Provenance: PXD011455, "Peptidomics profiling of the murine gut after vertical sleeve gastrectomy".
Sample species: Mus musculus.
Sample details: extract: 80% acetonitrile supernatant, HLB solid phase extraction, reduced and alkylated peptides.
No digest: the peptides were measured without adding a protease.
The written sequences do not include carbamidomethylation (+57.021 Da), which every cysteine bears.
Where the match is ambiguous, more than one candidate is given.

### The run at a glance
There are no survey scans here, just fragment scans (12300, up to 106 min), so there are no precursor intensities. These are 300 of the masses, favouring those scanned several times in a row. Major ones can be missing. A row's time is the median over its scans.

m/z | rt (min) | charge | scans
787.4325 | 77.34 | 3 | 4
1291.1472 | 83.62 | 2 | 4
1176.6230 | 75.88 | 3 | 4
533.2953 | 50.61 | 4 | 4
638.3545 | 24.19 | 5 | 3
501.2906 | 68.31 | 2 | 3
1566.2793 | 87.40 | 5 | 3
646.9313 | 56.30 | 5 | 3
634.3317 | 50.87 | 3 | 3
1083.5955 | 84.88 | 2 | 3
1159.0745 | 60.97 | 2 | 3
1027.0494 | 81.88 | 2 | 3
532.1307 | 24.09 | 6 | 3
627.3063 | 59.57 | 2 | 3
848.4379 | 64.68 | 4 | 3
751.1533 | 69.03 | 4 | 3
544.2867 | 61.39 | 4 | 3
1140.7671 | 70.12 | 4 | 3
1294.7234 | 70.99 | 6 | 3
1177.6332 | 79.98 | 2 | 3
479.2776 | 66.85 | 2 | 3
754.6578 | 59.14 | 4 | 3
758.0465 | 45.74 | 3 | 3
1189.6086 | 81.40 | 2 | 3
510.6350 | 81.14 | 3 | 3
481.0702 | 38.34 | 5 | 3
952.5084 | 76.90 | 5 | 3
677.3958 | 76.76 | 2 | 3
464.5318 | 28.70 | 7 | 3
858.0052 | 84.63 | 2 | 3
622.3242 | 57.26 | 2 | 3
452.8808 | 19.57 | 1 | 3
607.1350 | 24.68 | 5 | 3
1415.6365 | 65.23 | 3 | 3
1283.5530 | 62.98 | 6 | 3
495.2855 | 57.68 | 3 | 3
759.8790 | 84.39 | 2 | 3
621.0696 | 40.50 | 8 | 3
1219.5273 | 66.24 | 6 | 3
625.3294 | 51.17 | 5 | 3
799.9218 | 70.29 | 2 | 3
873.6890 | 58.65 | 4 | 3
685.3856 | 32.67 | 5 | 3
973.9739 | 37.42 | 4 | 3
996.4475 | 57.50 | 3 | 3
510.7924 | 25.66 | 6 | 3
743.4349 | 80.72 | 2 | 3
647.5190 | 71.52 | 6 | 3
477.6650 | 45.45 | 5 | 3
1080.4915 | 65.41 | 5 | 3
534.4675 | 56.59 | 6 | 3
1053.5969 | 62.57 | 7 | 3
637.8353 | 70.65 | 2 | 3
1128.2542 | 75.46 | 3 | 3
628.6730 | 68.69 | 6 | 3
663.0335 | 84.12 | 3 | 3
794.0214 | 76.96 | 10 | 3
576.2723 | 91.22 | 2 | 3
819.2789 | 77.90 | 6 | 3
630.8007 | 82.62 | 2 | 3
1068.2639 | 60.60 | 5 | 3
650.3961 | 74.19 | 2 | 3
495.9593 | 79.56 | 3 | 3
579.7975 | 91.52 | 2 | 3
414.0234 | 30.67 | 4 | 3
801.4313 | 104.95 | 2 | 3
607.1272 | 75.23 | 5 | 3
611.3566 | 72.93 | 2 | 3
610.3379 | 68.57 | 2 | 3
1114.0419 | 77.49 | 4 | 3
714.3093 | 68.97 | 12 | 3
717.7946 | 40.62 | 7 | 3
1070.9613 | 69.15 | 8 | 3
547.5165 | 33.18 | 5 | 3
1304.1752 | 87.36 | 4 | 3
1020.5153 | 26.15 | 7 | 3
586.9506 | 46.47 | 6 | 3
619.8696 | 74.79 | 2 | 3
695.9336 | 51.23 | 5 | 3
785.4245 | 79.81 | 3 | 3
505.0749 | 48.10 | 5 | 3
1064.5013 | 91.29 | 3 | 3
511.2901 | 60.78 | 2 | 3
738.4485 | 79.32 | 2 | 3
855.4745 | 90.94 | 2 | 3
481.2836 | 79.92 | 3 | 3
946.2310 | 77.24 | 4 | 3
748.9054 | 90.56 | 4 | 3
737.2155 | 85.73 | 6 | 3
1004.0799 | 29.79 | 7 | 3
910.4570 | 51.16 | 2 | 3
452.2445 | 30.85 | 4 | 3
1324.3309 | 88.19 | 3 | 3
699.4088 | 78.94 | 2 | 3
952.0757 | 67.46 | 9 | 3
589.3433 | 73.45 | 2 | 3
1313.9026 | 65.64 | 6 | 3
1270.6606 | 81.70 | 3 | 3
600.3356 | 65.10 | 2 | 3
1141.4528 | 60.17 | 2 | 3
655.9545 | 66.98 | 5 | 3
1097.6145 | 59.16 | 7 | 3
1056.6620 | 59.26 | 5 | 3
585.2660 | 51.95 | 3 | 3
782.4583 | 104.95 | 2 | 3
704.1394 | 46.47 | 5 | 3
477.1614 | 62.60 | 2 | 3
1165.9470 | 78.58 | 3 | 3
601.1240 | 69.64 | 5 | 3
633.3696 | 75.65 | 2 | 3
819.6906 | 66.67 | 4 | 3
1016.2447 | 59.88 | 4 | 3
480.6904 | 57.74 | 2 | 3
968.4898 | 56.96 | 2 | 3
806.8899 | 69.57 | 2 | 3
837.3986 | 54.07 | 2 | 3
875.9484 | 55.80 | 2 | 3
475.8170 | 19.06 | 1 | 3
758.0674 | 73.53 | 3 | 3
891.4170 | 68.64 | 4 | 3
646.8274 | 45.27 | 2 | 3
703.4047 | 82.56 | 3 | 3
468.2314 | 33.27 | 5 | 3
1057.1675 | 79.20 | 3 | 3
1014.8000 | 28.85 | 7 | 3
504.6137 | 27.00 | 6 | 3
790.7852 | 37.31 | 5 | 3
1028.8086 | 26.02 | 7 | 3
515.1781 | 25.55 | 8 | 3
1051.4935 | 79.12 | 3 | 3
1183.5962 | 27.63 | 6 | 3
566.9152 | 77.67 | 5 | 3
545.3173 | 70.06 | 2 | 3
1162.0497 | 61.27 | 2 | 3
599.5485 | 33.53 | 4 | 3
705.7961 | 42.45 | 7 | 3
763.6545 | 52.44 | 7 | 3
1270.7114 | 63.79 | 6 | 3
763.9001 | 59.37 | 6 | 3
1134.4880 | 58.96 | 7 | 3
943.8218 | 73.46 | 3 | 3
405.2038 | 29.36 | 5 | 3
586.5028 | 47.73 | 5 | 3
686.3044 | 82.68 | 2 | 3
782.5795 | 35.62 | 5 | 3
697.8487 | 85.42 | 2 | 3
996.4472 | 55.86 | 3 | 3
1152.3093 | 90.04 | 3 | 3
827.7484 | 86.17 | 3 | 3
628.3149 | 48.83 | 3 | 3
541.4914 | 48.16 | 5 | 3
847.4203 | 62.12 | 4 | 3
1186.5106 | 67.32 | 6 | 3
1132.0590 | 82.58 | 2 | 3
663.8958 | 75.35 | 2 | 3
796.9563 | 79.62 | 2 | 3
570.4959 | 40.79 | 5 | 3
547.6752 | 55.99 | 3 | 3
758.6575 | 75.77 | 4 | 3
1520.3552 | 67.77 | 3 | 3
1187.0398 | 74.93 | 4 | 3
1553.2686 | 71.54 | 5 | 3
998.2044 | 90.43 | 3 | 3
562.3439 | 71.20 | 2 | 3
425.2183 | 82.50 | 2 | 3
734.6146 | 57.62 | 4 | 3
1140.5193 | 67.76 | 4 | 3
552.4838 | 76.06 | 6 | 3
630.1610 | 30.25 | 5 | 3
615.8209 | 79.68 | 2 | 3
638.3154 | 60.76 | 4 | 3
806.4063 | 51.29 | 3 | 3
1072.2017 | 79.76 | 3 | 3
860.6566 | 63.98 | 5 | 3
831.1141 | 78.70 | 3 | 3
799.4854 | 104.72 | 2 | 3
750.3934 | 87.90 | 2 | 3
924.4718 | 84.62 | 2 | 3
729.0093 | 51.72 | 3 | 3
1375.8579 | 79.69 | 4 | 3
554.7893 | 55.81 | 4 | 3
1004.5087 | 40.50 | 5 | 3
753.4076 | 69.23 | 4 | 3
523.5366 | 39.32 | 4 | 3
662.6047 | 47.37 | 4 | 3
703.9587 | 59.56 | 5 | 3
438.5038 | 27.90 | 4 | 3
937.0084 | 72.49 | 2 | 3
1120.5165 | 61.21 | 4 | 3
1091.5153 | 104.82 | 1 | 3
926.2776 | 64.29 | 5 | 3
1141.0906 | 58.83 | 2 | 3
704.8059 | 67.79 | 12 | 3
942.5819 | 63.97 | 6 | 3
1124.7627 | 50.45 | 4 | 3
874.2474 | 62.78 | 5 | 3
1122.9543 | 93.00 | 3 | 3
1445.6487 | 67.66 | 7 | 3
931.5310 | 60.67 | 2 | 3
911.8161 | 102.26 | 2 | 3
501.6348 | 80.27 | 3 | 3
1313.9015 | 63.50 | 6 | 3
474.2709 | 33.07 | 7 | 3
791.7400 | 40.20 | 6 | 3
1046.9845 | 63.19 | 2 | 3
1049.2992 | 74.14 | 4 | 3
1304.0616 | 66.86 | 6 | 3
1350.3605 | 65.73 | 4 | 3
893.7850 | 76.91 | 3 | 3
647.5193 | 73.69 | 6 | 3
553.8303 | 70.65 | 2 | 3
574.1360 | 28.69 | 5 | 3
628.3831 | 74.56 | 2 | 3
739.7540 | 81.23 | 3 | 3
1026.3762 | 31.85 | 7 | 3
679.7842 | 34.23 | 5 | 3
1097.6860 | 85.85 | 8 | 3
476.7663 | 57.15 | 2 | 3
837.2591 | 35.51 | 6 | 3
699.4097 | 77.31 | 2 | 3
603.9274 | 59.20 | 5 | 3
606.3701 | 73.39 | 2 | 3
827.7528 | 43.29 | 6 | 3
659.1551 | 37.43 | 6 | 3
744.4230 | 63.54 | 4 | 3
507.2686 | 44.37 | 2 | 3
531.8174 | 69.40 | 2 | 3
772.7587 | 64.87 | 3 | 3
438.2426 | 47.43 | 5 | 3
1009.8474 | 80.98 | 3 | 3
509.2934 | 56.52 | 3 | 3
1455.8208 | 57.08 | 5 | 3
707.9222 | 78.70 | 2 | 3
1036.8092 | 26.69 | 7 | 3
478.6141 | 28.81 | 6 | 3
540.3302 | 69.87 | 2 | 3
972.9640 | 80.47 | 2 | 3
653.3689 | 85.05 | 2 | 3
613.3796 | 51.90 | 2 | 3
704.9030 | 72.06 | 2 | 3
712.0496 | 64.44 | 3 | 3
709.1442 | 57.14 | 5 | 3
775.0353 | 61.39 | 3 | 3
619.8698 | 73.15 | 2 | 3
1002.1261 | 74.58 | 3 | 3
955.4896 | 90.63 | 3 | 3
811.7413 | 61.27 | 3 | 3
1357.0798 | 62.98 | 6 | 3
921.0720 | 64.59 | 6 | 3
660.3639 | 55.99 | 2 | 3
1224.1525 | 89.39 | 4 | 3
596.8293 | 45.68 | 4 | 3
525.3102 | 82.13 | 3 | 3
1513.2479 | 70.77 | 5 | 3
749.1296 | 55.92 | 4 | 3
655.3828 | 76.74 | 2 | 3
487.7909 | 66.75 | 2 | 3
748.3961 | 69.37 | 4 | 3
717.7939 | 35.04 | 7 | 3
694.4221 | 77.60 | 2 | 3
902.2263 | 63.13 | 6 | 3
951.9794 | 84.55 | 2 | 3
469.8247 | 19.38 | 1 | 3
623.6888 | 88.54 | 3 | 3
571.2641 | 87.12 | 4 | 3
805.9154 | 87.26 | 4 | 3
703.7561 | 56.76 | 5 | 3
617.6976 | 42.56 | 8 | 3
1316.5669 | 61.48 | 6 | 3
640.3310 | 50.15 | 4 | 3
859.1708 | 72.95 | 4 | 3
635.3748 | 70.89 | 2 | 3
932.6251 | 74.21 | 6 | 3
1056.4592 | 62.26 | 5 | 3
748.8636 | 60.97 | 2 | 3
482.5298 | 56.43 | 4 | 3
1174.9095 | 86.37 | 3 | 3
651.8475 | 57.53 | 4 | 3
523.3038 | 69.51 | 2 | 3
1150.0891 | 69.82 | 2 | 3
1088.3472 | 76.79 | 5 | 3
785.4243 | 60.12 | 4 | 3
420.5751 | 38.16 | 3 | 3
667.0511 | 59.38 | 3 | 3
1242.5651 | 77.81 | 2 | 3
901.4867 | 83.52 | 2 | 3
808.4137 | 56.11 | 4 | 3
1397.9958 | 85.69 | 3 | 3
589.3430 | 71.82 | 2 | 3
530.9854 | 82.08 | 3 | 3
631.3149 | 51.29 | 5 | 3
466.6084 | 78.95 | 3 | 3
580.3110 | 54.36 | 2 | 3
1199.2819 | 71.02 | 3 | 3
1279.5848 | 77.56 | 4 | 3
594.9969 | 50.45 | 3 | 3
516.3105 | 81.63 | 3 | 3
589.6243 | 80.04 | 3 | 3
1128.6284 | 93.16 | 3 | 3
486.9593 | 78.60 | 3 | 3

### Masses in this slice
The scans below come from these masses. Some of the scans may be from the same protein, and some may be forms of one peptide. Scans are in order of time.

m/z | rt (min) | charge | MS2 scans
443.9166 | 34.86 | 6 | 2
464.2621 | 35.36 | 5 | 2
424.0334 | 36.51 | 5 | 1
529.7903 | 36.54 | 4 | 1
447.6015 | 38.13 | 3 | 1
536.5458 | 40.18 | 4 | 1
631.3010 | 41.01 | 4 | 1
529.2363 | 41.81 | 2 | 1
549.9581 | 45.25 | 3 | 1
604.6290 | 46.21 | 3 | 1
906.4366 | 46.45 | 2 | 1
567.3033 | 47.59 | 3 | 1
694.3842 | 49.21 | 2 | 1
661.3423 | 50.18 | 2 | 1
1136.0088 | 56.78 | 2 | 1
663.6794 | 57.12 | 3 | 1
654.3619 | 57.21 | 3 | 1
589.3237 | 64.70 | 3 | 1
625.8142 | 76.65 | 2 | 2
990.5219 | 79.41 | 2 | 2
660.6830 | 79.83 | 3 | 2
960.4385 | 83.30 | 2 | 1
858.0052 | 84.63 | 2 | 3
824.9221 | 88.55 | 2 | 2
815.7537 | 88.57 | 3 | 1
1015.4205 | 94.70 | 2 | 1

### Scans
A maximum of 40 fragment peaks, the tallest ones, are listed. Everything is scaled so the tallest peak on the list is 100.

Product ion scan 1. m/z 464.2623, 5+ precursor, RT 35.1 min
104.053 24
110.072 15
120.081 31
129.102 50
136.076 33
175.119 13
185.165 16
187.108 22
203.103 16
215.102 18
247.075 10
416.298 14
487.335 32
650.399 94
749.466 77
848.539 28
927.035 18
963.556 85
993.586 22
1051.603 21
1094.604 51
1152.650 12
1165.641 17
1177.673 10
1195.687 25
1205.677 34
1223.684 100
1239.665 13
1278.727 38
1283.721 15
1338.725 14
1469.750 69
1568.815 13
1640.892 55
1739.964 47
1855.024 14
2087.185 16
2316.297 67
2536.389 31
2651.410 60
What it could be:
1. TEHAKRKTVTAMDVVYALKR, near certain
Source protein: Histone H4 (H4c1, P62806)
Assignments: y1 at 175.119; y3 at 416.298; y4 at 487.335; y5 at 650.399; y6 at 749.466; y7 at 848.539; y8 at 963.556; y9 at 1094.604; y10 at 1165.641; y18 at 2087.185; b9 at 1051.603; b10 at 1152.650; b11 at 1223.684; b13 at 1469.750; b14 at 1568.815; b11-H2O at 1205.677; a2 at 203.103; a11 at 1195.687; int(DV-CO) at 187.108; int(DV) at 215.102; int(MD) at 247.075; imm M at 104.053; imm H at 110.072; imm Y at 136.076

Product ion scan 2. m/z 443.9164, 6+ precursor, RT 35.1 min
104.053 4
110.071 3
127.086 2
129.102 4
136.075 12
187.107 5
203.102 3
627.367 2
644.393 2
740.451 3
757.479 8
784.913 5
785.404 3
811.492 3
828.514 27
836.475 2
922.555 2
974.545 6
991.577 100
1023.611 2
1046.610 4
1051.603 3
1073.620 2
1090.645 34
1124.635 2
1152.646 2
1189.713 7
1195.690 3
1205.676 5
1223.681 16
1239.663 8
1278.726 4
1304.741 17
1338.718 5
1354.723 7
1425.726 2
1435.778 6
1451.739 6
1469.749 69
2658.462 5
Relative to scan 1, this peptide measures about 341.18 Da heavier. Recurring here: scan 1's b9, b10, b11 and b13. Shifted by that mass: that scan's y3 to 757.479 (y6 here), y4 to 828.514 (y7 here), y5 to 991.577 (y8 here), y6 to 1090.645 (y9 here), y7 to 1189.713 (y10 here).
What it could be:
1. TEHAKRKTVTAMDVVYALKRQGR, near certain
Source protein: Histone H4 (H4c1, P62806)
Assignments: y5 at 644.393; y6 at 757.479; y7 at 828.514; y8 at 991.577; y9 at 1090.645; y10 at 1189.713; y11 at 1304.741; y12 at 1435.778; b9 at 1051.603; b10 at 1152.646; b11 at 1223.681; b12 at 1354.723; b13 at 1469.749; b14 2+ at 784.913; y5-NH3 at 627.367; y6-NH3 at 740.451; y7-NH3 at 811.492; y8-NH3 at 974.545; y9-NH3 at 1073.620; b11-H2O at 1205.676; b13-H2O at 1451.739; a2 at 203.102; a11 at 1195.690; precursor at 2658.462; imm M at 104.053; imm H at 110.071; imm Y at 136.075

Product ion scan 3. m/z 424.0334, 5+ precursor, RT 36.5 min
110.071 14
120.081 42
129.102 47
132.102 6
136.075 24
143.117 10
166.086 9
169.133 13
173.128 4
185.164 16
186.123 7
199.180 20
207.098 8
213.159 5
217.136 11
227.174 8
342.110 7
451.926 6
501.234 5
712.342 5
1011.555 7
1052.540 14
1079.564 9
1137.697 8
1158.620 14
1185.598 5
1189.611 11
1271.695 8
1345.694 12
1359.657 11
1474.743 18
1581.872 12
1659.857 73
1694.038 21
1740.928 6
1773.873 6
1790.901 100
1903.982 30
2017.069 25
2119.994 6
What it could be:
1. VLLMGKEGVHGGLINKKCY, near certain
Source protein: Profilin-1 (Pfn1, P62962)
Assignments: y2 at 342.110; y5 at 712.342; y10 at 1189.611; y12 at 1345.694; y13 at 1474.743; y15 at 1659.857; y16 at 1790.901; y17 at 1903.982; y18 at 2017.069; b2 at 213.159; y16-NH3 at 1773.873; a2 at 185.164; int(GK) at 186.123; int(LL-CO) at 199.180; int(LL) at 227.174; imm H at 110.071; imm Y at 136.075

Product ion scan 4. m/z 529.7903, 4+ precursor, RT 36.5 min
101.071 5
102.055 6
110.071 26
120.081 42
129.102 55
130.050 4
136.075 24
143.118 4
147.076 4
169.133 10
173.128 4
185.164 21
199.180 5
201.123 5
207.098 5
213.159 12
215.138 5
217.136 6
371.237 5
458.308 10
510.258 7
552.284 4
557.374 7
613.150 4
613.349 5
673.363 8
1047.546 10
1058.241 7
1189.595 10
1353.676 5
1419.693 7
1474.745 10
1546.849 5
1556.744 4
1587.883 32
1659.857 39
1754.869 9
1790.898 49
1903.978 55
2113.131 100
The same neutral mass as scan 3, at another charge and at about the same time. The peaks in common include that scan's b2, y13, y15, y16 and y17.
What it could be:
1. VLLMGKEGVHGGLINKKCY, very likely
Source protein: Profilin-1 (Pfn1, P62962)
Assignments: y13 at 1474.745; y15 at 1659.857; y16 at 1790.898; y17 at 1903.978; b2 at 213.159; a2 at 185.164; int(NKK) at 371.237; imm E at 102.055; imm H at 110.071; imm Y at 136.075

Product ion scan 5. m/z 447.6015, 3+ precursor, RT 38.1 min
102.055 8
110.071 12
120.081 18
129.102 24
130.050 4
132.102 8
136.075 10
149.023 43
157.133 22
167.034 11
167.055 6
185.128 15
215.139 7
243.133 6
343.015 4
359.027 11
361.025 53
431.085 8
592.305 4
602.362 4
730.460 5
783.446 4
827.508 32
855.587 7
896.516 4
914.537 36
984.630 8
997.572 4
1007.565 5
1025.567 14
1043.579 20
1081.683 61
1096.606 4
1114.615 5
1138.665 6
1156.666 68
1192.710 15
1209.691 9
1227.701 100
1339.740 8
What it could be:
1. LALESPKGRGTVL, near certain
Source protein: Large ribosomal subunit protein eL18 (Rpl18, P35980)
Assignments: y1 at 132.102; y6 at 602.362; y7 at 730.460; y8 at 827.508; y9 at 914.537; y10 at 1043.579; y11 at 1156.666; y12 at 1227.701; b2 at 185.128; b12 at 1209.691; y10-H2O at 1025.567; y11-H2O at 1138.665; a2 at 157.133; int(LE-CO) at 215.139; int(LE) at 243.133; imm E at 102.055

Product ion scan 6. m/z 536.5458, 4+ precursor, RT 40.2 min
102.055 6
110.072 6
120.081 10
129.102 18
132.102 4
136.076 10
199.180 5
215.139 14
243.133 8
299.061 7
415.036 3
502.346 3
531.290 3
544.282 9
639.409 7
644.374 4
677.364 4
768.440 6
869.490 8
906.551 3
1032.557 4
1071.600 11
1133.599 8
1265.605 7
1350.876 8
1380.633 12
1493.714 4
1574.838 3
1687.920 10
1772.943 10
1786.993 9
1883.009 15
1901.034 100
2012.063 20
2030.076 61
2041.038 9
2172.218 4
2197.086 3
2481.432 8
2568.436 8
What it could be:
1. LENVIRDAVTYTEHAKRK, near certain
Source protein: Histone H4 (H4c1, P62806)
Assignments: y4 at 502.346; y5 at 639.409; y6 at 768.440; y7 at 869.490; y8 at 1032.557; y9 at 1133.599; y13 at 1574.838; y14 at 1687.920; y15 at 1786.993; y16 at 1901.034; y17 at 2030.076; y17 3+ at 677.364; b2 at 243.133; y1-H2O at 129.102; y16-H2O at 1883.009; y17-H2O at 2012.063; a2 at 215.139; imm E at 102.055; imm H at 110.072; imm Y at 136.076

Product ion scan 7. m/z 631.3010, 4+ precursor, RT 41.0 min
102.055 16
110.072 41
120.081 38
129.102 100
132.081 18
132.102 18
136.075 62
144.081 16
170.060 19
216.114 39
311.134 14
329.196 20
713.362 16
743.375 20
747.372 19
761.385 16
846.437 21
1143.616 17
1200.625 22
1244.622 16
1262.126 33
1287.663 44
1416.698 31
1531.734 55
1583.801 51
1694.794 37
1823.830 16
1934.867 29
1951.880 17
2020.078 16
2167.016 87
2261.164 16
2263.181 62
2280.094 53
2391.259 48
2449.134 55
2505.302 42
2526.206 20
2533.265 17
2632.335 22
What it could be: none found

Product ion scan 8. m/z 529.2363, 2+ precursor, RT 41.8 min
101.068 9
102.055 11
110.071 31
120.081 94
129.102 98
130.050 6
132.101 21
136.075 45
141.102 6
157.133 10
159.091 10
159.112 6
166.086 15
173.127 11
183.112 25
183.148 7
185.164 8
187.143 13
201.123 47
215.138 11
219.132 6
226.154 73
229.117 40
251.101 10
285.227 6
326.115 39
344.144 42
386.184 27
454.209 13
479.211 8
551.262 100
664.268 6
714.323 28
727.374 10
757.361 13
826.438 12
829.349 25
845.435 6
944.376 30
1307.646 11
What it could be:
1. LDDYPKCF, near certain
Source protein: Large ribosomal subunit protein uL10 (Rplp0, P14869)
Assignments: y1 at 166.086; y2 at 326.115; y3 at 454.209; y4 at 551.262; y5 at 714.323; y6 at 829.349; y7 at 944.376; b2 at 229.117; b3 at 344.144; a2 at 201.123; int(PK) at 226.154; int(PKC) at 386.184; imm F at 120.081; imm Y at 136.075

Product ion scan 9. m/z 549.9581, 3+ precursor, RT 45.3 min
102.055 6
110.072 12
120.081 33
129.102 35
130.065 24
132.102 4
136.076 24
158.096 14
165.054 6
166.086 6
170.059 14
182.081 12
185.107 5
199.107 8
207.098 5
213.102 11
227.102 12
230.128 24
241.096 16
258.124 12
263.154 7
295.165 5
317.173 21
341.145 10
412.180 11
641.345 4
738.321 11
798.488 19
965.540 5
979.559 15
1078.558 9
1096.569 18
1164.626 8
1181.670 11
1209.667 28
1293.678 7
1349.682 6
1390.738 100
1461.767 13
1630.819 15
What it could be:
1. WAPENAPLKSKMIY, near certain
Source protein: Cofilin-1 (Cfl1, P18760)
Assignments: y1 at 182.081; y2 at 295.165; y5 at 641.345; y8 at 979.559; y10 at 1164.626; y11 at 1293.678; y12 at 1390.738; y13 at 1461.767; b2 at 258.124; a2 at 230.128; int(PEN) at 341.145; int(APEN) at 412.180; imm E at 102.055; imm Y at 136.076

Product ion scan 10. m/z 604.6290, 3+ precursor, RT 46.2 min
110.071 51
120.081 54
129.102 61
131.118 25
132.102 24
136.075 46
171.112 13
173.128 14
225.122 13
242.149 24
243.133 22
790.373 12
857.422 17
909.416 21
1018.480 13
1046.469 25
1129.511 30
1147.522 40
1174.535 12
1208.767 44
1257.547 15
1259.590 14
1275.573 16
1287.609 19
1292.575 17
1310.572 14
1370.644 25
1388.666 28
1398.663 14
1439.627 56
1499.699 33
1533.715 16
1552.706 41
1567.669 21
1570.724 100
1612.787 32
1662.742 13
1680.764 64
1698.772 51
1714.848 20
What it could be:
1. IQAQRDYFGAHTYEL, near certain
Source protein: 6-phosphogluconate dehydrogenase, decarboxylating (Pgd, Q9DCD0)
Assignments: y1 at 132.102; y7 at 790.373; y12 at 1499.699; y13 at 1570.724; y14 at 1698.772; b2 at 242.149; b11 at 1287.609; b12 at 1388.666; b14 at 1680.764; y2-H2O at 243.133; y13-H2O at 1552.706; b2-NH3 at 225.122; b7-H2O at 857.422; b12-H2O at 1370.644; b13-H2O at 1533.715; b14-H2O at 1662.742; imm H at 110.071; imm F at 120.081; imm Y at 136.075

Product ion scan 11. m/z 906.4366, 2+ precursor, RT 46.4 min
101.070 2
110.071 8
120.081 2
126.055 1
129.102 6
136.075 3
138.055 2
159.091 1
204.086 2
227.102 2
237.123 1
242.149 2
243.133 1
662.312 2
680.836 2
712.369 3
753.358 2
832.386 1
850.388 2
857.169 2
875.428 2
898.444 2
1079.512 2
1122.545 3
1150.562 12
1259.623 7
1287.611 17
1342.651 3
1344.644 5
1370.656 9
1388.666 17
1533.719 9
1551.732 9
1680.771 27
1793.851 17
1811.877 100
The same neutral mass as scan 10, at another charge and at about the same time. Shared peaks include scan 10's b2, b11, b12 and b14.
What it could be:
1. IQAQRDYFGAHTYEL, near certain
Source protein: 6-phosphogluconate dehydrogenase, decarboxylating (Pgd, Q9DCD0)
Assignments: y5 at 662.312; b2 at 242.149; b6 at 712.369; b7 at 875.428; b9 at 1079.512; b10 at 1150.562; b11 at 1287.611; b12 at 1388.666; b13 at 1551.732; b14 at 1680.771; y2-H2O at 243.133; b12-H2O at 1370.656; b13-H2O at 1533.719; b14-NH3 2+ at 832.386; a11 at 1259.623; imm Q at 101.070; imm H at 110.071; imm F at 120.081; imm Y at 136.075

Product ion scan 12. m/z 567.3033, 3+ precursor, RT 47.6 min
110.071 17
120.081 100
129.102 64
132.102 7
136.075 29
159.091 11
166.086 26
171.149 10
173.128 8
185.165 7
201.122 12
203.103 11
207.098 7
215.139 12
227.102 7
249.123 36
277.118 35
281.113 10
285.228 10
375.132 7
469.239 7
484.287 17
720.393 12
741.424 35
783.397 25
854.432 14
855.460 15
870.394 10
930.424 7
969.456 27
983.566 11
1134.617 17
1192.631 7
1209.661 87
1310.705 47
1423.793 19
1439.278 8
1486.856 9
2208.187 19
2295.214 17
What it could be:
1. FELTGQIAHILPMMV, very likely
Source protein: Chloride channel protein 1 (Clcn1, Q64347)
Assignments: y2 at 249.123; y11 at 1209.661; y12 at 1310.705; y13 at 1423.793; b2 at 277.118; y11-NH3 at 1192.631; b14-NH3 2+ at 783.397; int(LT) at 215.139; imm H at 110.071; imm F at 120.081

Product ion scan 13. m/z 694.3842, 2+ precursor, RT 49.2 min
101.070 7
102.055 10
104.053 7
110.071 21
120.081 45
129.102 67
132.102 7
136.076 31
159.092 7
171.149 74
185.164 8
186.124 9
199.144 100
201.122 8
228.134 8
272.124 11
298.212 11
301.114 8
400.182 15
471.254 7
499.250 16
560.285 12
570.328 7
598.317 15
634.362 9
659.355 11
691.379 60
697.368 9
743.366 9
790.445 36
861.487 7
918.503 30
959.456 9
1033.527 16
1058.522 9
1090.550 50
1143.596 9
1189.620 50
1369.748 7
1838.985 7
What it could be:
1. VVVGDGAVGKTCLL, near certain
Source protein: Ras-related C3 botulinum toxin substrate 1 (Rac1, P63001) (or a close relative)
Assignments: y1 at 132.102; y5 at 634.362; y6 at 691.379; y7 at 790.445; y8 at 861.487; y9 at 918.503; y10 at 1033.527; y11 at 1090.550; y12 at 1189.620; b2 at 199.144; b3 at 298.212; b7 at 598.317; b12 at 1143.596; a2 at 171.149; int(GK) at 186.124; int(GAV) at 228.134; int(VGD) at 272.124; int(GDGA) at 301.114

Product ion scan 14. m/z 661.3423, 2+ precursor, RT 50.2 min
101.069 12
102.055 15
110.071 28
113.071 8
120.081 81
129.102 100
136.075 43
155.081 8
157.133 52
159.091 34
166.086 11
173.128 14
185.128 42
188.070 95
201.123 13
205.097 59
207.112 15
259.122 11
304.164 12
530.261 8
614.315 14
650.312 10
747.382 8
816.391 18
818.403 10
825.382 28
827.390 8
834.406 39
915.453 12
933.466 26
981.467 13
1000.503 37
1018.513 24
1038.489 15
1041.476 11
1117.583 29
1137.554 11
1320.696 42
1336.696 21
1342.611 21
What it could be:
1. AIVGYKDSPSVW, near certain
Source protein: Profilin-1 (Pfn1, P62962)
Assignments: y1 at 205.097; y2 at 304.164; y7 at 818.403; y8 at 981.467; y9 at 1038.489; y10 at 1137.554; b2 at 185.128; b10 at 1018.513; b11 at 1117.583; b10-H2O at 1000.503; a2 at 157.133; imm Y at 136.075; imm W at 159.091

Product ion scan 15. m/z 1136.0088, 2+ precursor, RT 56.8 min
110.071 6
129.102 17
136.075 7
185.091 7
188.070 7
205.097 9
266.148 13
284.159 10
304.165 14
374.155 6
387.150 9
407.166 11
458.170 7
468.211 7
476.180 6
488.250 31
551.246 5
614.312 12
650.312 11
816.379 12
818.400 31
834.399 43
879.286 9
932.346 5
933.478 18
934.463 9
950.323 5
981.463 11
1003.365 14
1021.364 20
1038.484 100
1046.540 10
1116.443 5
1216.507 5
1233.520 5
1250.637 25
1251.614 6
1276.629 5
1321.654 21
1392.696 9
Relative to scan 14, this peptide measures about 949.33 Da heavier. The peaks in common include that scan's y1, y2, y7, y8 and y9.
What it could be:
1. MADGTCQDAAIVGYKDSPSVW, near certain
Source protein: Profilin-1 (Pfn1, P62962)
Assignments: y1 at 205.097; y2 at 304.165; y4 at 488.250; y7 at 818.400; y8 at 981.463; y9 at 1038.484; y11 at 1250.637; y12 at 1321.654; y13 at 1392.696; b5 at 476.180; b8 at 879.286; b9 at 950.323; b10 at 1021.364; b12 at 1233.520; b5-H2O at 458.170; b10-H2O at 1003.365; b11-H2O at 1116.443; b12-NH3 at 1216.507; int(SP) at 185.091; int(PSV-H2O) at 266.148; int(PSV) at 284.159; int(DSPS) at 387.150; imm Y at 136.075

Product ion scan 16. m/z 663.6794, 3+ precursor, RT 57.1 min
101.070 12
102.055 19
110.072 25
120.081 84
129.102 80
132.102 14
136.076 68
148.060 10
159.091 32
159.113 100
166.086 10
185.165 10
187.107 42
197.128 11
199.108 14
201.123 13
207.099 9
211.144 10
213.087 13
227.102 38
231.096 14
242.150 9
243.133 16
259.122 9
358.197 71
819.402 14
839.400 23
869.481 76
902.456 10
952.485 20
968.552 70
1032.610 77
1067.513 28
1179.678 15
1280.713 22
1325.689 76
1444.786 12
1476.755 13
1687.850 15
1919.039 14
What it could be:
1. SVETEYTFPLTEKVKAF, very likely
Source protein: Large ribosomal subunit protein uL10 (Rplp0, P14869)
Assignments: y1 at 166.086; y9 at 1032.610; y10 at 1179.678; b2 at 187.107; a2 at 159.113; imm E at 102.055; imm F at 120.081; imm Y at 136.076

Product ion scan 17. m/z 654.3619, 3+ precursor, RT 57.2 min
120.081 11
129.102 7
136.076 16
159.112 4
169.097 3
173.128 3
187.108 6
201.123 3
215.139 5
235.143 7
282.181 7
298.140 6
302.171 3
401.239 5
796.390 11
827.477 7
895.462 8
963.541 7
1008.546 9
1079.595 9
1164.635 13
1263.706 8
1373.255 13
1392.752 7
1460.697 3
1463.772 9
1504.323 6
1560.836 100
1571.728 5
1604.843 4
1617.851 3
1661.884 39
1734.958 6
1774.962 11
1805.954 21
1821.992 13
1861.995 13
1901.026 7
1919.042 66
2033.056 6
What it could be:
1. VSITPAEVGVLVGKDRSSF, near certain
Source protein: Profilin-1 (Pfn1, P62962)
Assignments: y7 at 796.390; y8 at 895.462; y9 at 1008.546; y11 at 1164.635; y12 at 1263.706; y13 at 1392.752; y14 at 1463.772; y15 at 1560.836; y16 at 1661.884; y17 at 1774.962; y18 at 1861.995; b2 at 187.108; b4 at 401.239; b2-H2O at 169.097; b3-H2O at 282.181; a2 at 159.112; int(SI-CO) at 173.128; int(SI) at 201.123; int(IT) at 215.139; int(PAE) at 298.140; int(SIT) at 302.171; imm F at 120.081

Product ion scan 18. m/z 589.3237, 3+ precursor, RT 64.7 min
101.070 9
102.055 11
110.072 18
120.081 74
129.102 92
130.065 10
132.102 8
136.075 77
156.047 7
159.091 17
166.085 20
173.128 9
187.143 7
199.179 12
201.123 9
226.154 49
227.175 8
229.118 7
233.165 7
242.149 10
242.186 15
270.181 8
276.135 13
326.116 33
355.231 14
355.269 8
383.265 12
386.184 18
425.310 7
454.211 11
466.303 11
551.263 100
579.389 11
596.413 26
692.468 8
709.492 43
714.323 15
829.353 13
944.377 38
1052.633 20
Compared with scan 8, the neutral mass is about 708.49 Da heavier. Recurring here: that scan's y1, y2, y3, y4, y5, y6 and y7. Moved by the same mass: that scan's b3 to 1052.633 (b9 here).
What it could be:
1. LKIIQLLDDYPKCF, near certain
Source protein: Large ribosomal subunit protein uL10 (Rplp0, P14869)
Assignments: y1 at 166.085; y2 at 326.116; y3 at 454.211; y4 at 551.263; y4 2+ at 276.135; y5 at 714.323; y6 at 829.353; y7 at 944.377; b2 at 242.186; b3 at 355.269; b5 at 596.413; b6 at 709.492; b9 at 1052.633; b5-NH3 at 579.389; b6-NH3 at 692.468; int(II-CO) at 199.179; int(LD-CO) at 201.123; int(PK) at 226.154; int(II) at 227.175; int(LD) at 229.118; int(IQ) at 242.149; int(IIQ) at 355.231; int(PKC) at 386.184; imm Q at 101.070; imm F at 120.081; imm Y at 136.075

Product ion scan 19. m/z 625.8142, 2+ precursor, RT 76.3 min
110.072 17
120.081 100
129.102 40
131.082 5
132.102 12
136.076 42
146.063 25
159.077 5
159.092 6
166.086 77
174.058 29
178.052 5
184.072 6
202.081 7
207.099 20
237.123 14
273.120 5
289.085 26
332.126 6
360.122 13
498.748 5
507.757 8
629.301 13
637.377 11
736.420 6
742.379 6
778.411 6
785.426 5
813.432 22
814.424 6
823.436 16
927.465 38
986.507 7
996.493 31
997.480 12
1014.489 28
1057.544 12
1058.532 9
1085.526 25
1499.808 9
What it could be:
1. [+42.0106]-MDALRLANSAF, near certain
Source protein: Serpin B5 (Serpinb5, P70124)
Assignments: y1 at 166.086; y2 at 237.123; y7 at 778.411; b1 at 174.058; b2 at 289.085; b3 at 360.122; b5 at 629.301; b6 at 742.379; b7 at 813.432; b8 at 927.465; b9 at 1014.489; b9 2+ at 507.757; b10 at 1085.526; b9-H2O at 996.493; b9-NH3 at 997.480; b9-H2O 2+ at 498.748; a1 at 146.063; a3 at 332.126; a7 at 785.426; a9 at 986.507; a10 at 1057.544; int(SA-CO) at 131.082; int(SA) at 159.077; int(NS-H2O) at 184.072; int(NS) at 202.081; int(ANS) at 273.120; imm F at 120.081

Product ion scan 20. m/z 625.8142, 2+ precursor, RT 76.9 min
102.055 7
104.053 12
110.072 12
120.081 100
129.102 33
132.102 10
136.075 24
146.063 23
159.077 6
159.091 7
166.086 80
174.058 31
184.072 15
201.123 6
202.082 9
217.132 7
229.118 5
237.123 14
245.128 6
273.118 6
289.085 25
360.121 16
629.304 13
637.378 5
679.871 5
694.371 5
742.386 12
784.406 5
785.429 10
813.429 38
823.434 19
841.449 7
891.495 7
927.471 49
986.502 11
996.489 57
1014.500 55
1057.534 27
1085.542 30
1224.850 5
Same precursor as scan 19. Shared peaks include that scan's b5, b6, b7, b8, b9, b10, y1 and y2.
What it could be:
1. [+42.0106]-MDALRLANSAF, near certain
Source protein: Serpin B5 (Serpinb5, P70124)
Assignments: y1 at 166.086; y2 at 237.123; y8 at 891.495; b1 at 174.058; b2 at 289.085; b3 at 360.121; b5 at 629.304; b6 at 742.386; b7 at 813.429; b8 at 927.471; b9 at 1014.500; b10 at 1085.542; b9-H2O at 996.489; a1 at 146.063; a7 at 785.429; a9 at 986.502; int(SA) at 159.077; int(NS-H2O) at 184.072; int(NS) at 202.082; int(ANS) at 273.118; imm M at 104.053; imm F at 120.081

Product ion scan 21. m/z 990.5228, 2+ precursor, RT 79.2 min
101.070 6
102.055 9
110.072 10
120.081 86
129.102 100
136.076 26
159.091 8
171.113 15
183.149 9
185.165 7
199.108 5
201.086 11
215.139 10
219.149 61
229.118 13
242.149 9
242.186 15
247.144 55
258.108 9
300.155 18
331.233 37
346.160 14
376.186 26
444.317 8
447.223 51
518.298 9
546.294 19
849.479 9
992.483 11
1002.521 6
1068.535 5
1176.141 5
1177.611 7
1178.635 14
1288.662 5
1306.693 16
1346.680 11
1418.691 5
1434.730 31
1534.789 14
What it could be:
1. FVEAVEQDTLQEFLKLA, very likely
Source protein: SH3 domain-binding glutamic acid-rich-like protein 3 (Sh3bgrl3, Q91VW3)
Assignments: y3 at 331.233; y4 at 444.317; b2 at 247.144; b3 at 376.186; b4 at 447.223; b5 at 546.294; a2 at 219.149; a5 at 518.298; int(AV) at 171.113; int(EA) at 201.086; int(TL) at 215.139; int(VE) at 229.118; int(LQ) at 242.149; int(LK) at 242.186; int(EQ) at 258.108; int(VEA) at 300.155; imm Q at 101.070; imm E at 102.055; imm F at 120.081

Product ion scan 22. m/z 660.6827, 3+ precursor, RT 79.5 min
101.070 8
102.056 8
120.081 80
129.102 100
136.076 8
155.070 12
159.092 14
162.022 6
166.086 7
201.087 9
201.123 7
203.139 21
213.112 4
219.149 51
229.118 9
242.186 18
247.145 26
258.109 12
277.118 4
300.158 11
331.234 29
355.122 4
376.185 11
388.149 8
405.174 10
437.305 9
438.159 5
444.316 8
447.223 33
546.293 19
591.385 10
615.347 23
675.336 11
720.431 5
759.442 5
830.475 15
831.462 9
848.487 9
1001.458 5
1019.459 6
The same neutral mass as scan 21, in a different charge state and at about the same time. The peaks in common include scan 21's b2, b3, b4, b5, y3 and y4.
What it could be:
1. FVEAVEQDTLQEFLKLA, near certain
Source protein: SH3 domain-binding glutamic acid-rich-like protein 3 (Sh3bgrl3, Q91VW3)
Assignments: y2 at 203.139; y3 at 331.234; y4 at 444.316; y5 at 591.385; y6 at 720.431; y7 at 848.487; b2 at 247.145; b3 at 376.185; b4 at 447.223; b5 at 546.293; b6 at 675.336; b9 at 1019.459; y7-H2O at 830.475; y7-NH3 at 831.462; b9-H2O at 1001.458; a2 at 219.149; int(EA) at 201.087; int(VE-CO) at 201.123; int(VE) at 229.118; int(LK) at 242.186; int(EQ) at 258.109; int(EF) at 277.118; int(VEA) at 300.158; int(QEF) at 405.174; imm Q at 101.070; imm E at 102.056; imm F at 120.081

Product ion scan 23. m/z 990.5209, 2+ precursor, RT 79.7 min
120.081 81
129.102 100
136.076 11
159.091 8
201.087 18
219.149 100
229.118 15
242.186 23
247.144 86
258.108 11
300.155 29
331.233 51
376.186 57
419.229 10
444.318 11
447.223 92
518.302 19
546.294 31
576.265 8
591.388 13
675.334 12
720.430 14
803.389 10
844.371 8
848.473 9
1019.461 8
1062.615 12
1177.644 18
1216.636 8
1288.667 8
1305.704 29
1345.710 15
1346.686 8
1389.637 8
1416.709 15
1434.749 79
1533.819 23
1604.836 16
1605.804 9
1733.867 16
The same neutral mass as scan 22, at another charge and at about the same time. Shared peaks include scan 22's b5, b6, b9, y3, y4, y5, y6 and y7.
What it could be:
1. FVEAVEQDTLQEFLKLA, near certain
Source protein: SH3 domain-binding glutamic acid-rich-like protein 3 (Sh3bgrl3, Q91VW3)
Assignments: y3 at 331.233; y4 at 444.318; y5 at 591.388; y6 at 720.430; y7 at 848.473; y9 at 1062.615; y10 at 1177.644; y11 at 1305.704; y12 at 1434.749; y13 at 1533.819; y14 at 1604.836; y15 at 1733.867; b2 at 247.144; b3 at 376.186; b4 at 447.223; b5 at 546.294; b6 at 675.334; b7 at 803.389; b9 at 1019.461; b12 at 1389.637; y11-NH3 at 1288.667; y12-H2O at 1416.709; a2 at 219.149; a4 at 419.229; int(EA) at 201.087; int(VE) at 229.118; int(LK) at 242.186; int(EQ) at 258.108; int(VEA) at 300.155; imm F at 120.081

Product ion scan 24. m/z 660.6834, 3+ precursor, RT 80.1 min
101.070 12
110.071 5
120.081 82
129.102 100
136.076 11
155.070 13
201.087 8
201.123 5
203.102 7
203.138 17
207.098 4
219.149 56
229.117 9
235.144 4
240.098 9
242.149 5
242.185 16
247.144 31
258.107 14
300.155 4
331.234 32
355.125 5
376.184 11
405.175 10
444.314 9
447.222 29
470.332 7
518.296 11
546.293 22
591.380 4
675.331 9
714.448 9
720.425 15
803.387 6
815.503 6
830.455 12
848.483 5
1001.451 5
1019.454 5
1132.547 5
Same neutral mass as scan 23, at another charge and at about the same time. The peaks in common include that scan's b6, b7, b9, y3, y4, y5, y6 and y7.
What it could be:
1. FVEAVEQDTLQEFLKLA, near certain
Source protein: SH3 domain-binding glutamic acid-rich-like protein 3 (Sh3bgrl3, Q91VW3)
Assignments: y2 at 203.138; y3 at 331.234; y4 at 444.314; y5 at 591.380; y6 at 720.425; y7 at 848.483; b2 at 247.144; b3 at 376.184; b4 at 447.222; b5 at 546.293; b6 at 675.331; b7 at 803.387; b9 at 1019.454; b10 at 1132.547; b9-H2O at 1001.451; a2 at 219.149; a5 at 518.296; int(EA) at 201.087; int(VE-CO) at 201.123; int(VE) at 229.117; int(EQ-H2O) at 240.098; int(LQ) at 242.149; int(LK) at 242.185; int(EQ) at 258.107; int(VEA) at 300.155; int(QEF) at 405.175; imm Q at 101.070; imm F at 120.081

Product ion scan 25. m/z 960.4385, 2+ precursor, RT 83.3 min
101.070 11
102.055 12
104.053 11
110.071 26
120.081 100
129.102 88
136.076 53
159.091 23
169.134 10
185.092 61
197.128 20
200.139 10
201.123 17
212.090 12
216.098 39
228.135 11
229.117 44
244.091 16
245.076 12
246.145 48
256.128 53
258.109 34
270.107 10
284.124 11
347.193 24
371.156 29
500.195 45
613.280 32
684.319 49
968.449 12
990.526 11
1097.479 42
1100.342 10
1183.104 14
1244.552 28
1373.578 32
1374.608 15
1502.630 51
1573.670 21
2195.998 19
What it could be:
1. [+42.0106]-AAADELAFHEFEEATNL, near certain
Source protein: Protein YIPF2 (Yipf2, Q99LP8)
Assignments: y2 at 246.145; y3 at 347.193; b2 at 185.092; b3 at 256.128; b4 at 371.156; b5 at 500.195; b6 at 613.280; b7 at 684.319; b9 at 968.449; b10 at 1097.479; b11 at 1244.552; b12 at 1373.578; b13 at 1502.630; b14 at 1573.670; y2-NH3 at 229.117; a3 at 228.135; int(TN) at 216.098; int(DE) at 245.076; int(AAD) at 258.109; imm E at 102.055; imm H at 110.071; imm F at 120.081

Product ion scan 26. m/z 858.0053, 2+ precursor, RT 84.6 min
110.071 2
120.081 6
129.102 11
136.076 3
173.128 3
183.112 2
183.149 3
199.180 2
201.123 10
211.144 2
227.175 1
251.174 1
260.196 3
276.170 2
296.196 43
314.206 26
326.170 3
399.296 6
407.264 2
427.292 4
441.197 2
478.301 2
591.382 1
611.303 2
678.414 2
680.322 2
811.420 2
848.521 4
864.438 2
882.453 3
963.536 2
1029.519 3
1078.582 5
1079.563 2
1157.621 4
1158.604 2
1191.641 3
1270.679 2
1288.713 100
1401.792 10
What it could be:
1. ISLLPLDDGLSLAFKI, near certain
Source protein: Catechol O-methyltransferase domain-containing protein 1 (Comtd1, Q8BIG7)
Assignments: y2 at 260.196; y3 at 407.264; y4 at 478.301; y5 at 591.382; y6 at 678.414; y8 at 848.521; y9 at 963.536; y10 at 1078.582; y12 at 1288.713; y13 at 1401.792; b2 at 201.123; b3 at 314.206; b4 at 427.292; b2-H2O at 183.112; b3-H2O at 296.196; a2 at 173.128; a4 at 399.296; int(LP-CO) at 183.149; int(LL-CO) at 199.180; int(LP) at 211.144; int(LL) at 227.175; int(FK) at 276.170; int(PLD) at 326.170; int(PLDD) at 441.197; int(PLDDGL) at 611.303; imm F at 120.081

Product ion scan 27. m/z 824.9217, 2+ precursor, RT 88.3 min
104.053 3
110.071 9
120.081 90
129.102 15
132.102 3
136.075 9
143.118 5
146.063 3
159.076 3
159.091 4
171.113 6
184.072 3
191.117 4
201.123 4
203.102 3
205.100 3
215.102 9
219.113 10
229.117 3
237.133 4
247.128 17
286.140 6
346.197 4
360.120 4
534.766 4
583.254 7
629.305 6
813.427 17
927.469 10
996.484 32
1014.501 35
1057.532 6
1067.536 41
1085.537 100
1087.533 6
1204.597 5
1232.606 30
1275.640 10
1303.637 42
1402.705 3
Relative to scan 19, this peptide measures about 398.21 Da heavier. Recurring here: that scan's b3, b5, b7, b8, b9 and b10.
What it could be:
1. [+42.0106]-MDALRLANSAFAVDL, near certain
Source protein: Serpin B5 (Serpinb5, P70124)
Assignments: y1 at 132.102; y2 at 247.128; y3 at 346.197; b3 at 360.120; b5 at 629.305; b7 at 813.427; b8 at 927.469; b9 at 1014.501; b10 at 1085.537; b11 at 1232.606; b12 at 1303.637; b13 at 1402.705; y2-H2O at 229.117; b9-H2O at 996.484; b10-H2O at 1067.536; a1 at 146.063; a12 at 1275.640; int(AV-CO) at 143.118; int(SA) at 159.076; int(AV) at 171.113; int(AF-CO) at 191.117; int(VD) at 215.102; int(AF) at 219.113; int(AVD) at 286.140; imm M at 104.053; imm F at 120.081

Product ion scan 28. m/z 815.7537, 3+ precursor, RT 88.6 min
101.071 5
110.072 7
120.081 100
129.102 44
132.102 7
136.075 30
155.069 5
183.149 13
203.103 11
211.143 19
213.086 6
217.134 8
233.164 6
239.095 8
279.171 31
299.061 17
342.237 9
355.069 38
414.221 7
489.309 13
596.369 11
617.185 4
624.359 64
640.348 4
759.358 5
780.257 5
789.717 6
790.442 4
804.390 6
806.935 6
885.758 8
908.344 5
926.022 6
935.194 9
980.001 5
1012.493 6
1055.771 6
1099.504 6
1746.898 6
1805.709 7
What it could be:
1. RWAPIPCSMLENSLGPFPLFL, very likely
Source protein: Desmocollin-2 (Dsc2, P55292)
Assignments: y1 at 132.102; y2 at 279.171; y4 at 489.309; y7 at 790.442; b3 at 414.221; b5 at 624.359; b9 at 1099.504; int(PI-CO) at 183.149; int(PI) at 211.143; imm F at 120.081

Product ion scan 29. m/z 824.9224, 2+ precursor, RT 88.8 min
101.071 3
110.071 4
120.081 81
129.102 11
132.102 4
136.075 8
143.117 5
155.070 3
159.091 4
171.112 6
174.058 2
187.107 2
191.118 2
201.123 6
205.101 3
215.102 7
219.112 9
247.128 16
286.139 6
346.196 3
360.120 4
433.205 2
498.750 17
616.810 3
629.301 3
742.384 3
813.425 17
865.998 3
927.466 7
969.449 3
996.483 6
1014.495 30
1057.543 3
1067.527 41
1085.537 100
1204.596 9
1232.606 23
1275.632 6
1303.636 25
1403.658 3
The same precursor as scan 27. Shared peaks include scan 27's b8, b9, b10, b11, b12, y1, y2 and y3.
What it could be:
1. [+42.0106]-MDALRLANSAFAVDL, near certain
Source protein: Serpin B5 (Serpinb5, P70124)
Assignments: y1 at 132.102; y2 at 247.128; y3 at 346.196; b1 at 174.058; b3 at 360.120; b5 at 629.301; b6 at 742.384; b7 at 813.425; b8 at 927.466; b9 at 1014.495; b10 at 1085.537; b11 at 1232.606; b11 2+ at 616.810; b12 at 1303.636; b9-H2O at 996.483; b9-H2O 2+ at 498.750; b10-H2O at 1067.527; a10 at 1057.543; int(AV-CO) at 143.117; int(AV) at 171.112; int(VD-CO) at 187.107; int(AF-CO) at 191.118; int(VD) at 215.102; int(AF) at 219.112; int(AVD) at 286.139; int(FAVD) at 433.205; imm F at 120.081

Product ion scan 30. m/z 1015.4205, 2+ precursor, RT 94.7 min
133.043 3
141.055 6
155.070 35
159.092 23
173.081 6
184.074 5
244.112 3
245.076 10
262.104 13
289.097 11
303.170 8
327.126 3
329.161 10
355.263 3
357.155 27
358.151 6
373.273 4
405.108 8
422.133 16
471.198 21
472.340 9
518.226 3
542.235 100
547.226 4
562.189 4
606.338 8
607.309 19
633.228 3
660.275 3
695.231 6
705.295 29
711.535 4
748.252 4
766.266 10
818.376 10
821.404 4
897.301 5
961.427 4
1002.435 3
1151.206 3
What it could be:
1. [+42.0106]-AGWNAYIDSLMADGTCQD, near certain
Source protein: Profilin-1 (Pfn1, P62962)
Assignments: y2 at 262.104; y3 at 422.133; y6 at 695.231; y7 at 766.266; y8 at 897.301; b3 at 357.155; b4 at 471.198; b5 at 542.235; b6 at 705.295; b7 at 818.376; y2-NH3 at 245.076; y3-NH3 at 405.108; y5-H2O at 562.189; y7-H2O at 748.252; b9-H2O at 1002.435; a3 at 329.161; int(CQ) at 289.097; int(GWN) at 358.151; imm C(cam) at 133.043; imm W at 159.092

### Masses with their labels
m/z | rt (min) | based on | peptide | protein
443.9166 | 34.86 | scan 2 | TEHAKRKTVTAMDVVYALKRQGR | H4c1
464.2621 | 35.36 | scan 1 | TEHAKRKTVTAMDVVYALKR | H4c1
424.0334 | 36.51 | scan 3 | VLLMGKEGVHGGLINKKCY | Pfn1
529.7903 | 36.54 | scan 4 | VLLMGKEGVHGGLINKKCY | Pfn1
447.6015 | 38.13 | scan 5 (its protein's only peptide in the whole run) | LALESPKGRGTVL | Rpl18 (rests on one peptide)
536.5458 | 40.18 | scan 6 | LENVIRDAVTYTEHAKRK | H4c1
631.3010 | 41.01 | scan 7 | unassigned | -
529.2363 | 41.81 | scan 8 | LDDYPKCF | Rplp0
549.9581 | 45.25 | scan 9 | WAPENAPLKSKMIY | Cfl1
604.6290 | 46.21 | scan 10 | IQAQRDYFGAHTYEL | Pgd
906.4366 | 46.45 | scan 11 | IQAQRDYFGAHTYEL | Pgd
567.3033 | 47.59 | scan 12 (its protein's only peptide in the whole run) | FELTGQIAHILPMMV | Clcn1 (rests on one peptide)
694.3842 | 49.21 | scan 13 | VVVGDGAVGKTCLL | Rac1 (or a close relative)
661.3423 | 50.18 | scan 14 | AIVGYKDSPSVW | Pfn1
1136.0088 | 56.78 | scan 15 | MADGTCQDAAIVGYKDSPSVW | Pfn1
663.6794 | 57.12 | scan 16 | SVETEYTFPLTEKVKAF | Rplp0
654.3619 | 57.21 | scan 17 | VSITPAEVGVLVGKDRSSF | Pfn1
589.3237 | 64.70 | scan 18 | LKIIQLLDDYPKCF | Rplp0
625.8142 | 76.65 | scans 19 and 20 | [+42.0106]-MDALRLANSAF | Serpinb5
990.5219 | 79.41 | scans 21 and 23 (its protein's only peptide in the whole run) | FVEAVEQDTLQEFLKLA | Sh3bgrl3 (rests on one peptide)
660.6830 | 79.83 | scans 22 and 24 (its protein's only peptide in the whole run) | FVEAVEQDTLQEFLKLA | Sh3bgrl3 (rests on one peptide)
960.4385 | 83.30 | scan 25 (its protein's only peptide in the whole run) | [+42.0106]-AAADELAFHEFEEATNL | Yipf2 (rests on one peptide)
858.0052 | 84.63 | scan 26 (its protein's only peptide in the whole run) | ISLLPLDDGLSLAFKI | Comtd1 (rests on one peptide)
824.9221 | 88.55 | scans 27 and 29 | [+42.0106]-MDALRLANSAFAVDL | Serpinb5
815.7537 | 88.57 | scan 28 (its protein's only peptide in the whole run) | RWAPIPCSMLENSLGPFPLFL | Dsc2 (rests on one peptide)
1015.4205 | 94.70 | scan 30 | [+42.0106]-AGWNAYIDSLMADGTCQD | Pfn1

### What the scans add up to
- Scans 1, 2 and 6: 3 peptides of Histone H4 (H4c1, P62806). These scans cover residues 63-96 of its 103 residues.
- Scans 3, 4, 14, 15, 17 and 30: 5 peptides of Profilin-1 (Pfn1, P62962). These scans cover residues 2-32, 41-59 and 111-129 of its 140 residues.
- Scans 8, 16 and 18: 3 peptides of Large ribosomal subunit protein uL10 (Rplp0, P14869). These scans cover residues 15-28 and 252-268 of its 317 residues.
- Scans 19, 20, 27 and 29: 2 peptides of Serpin B5 (Serpinb5, P70124). These scans cover residues 1-15 of its 375 residues.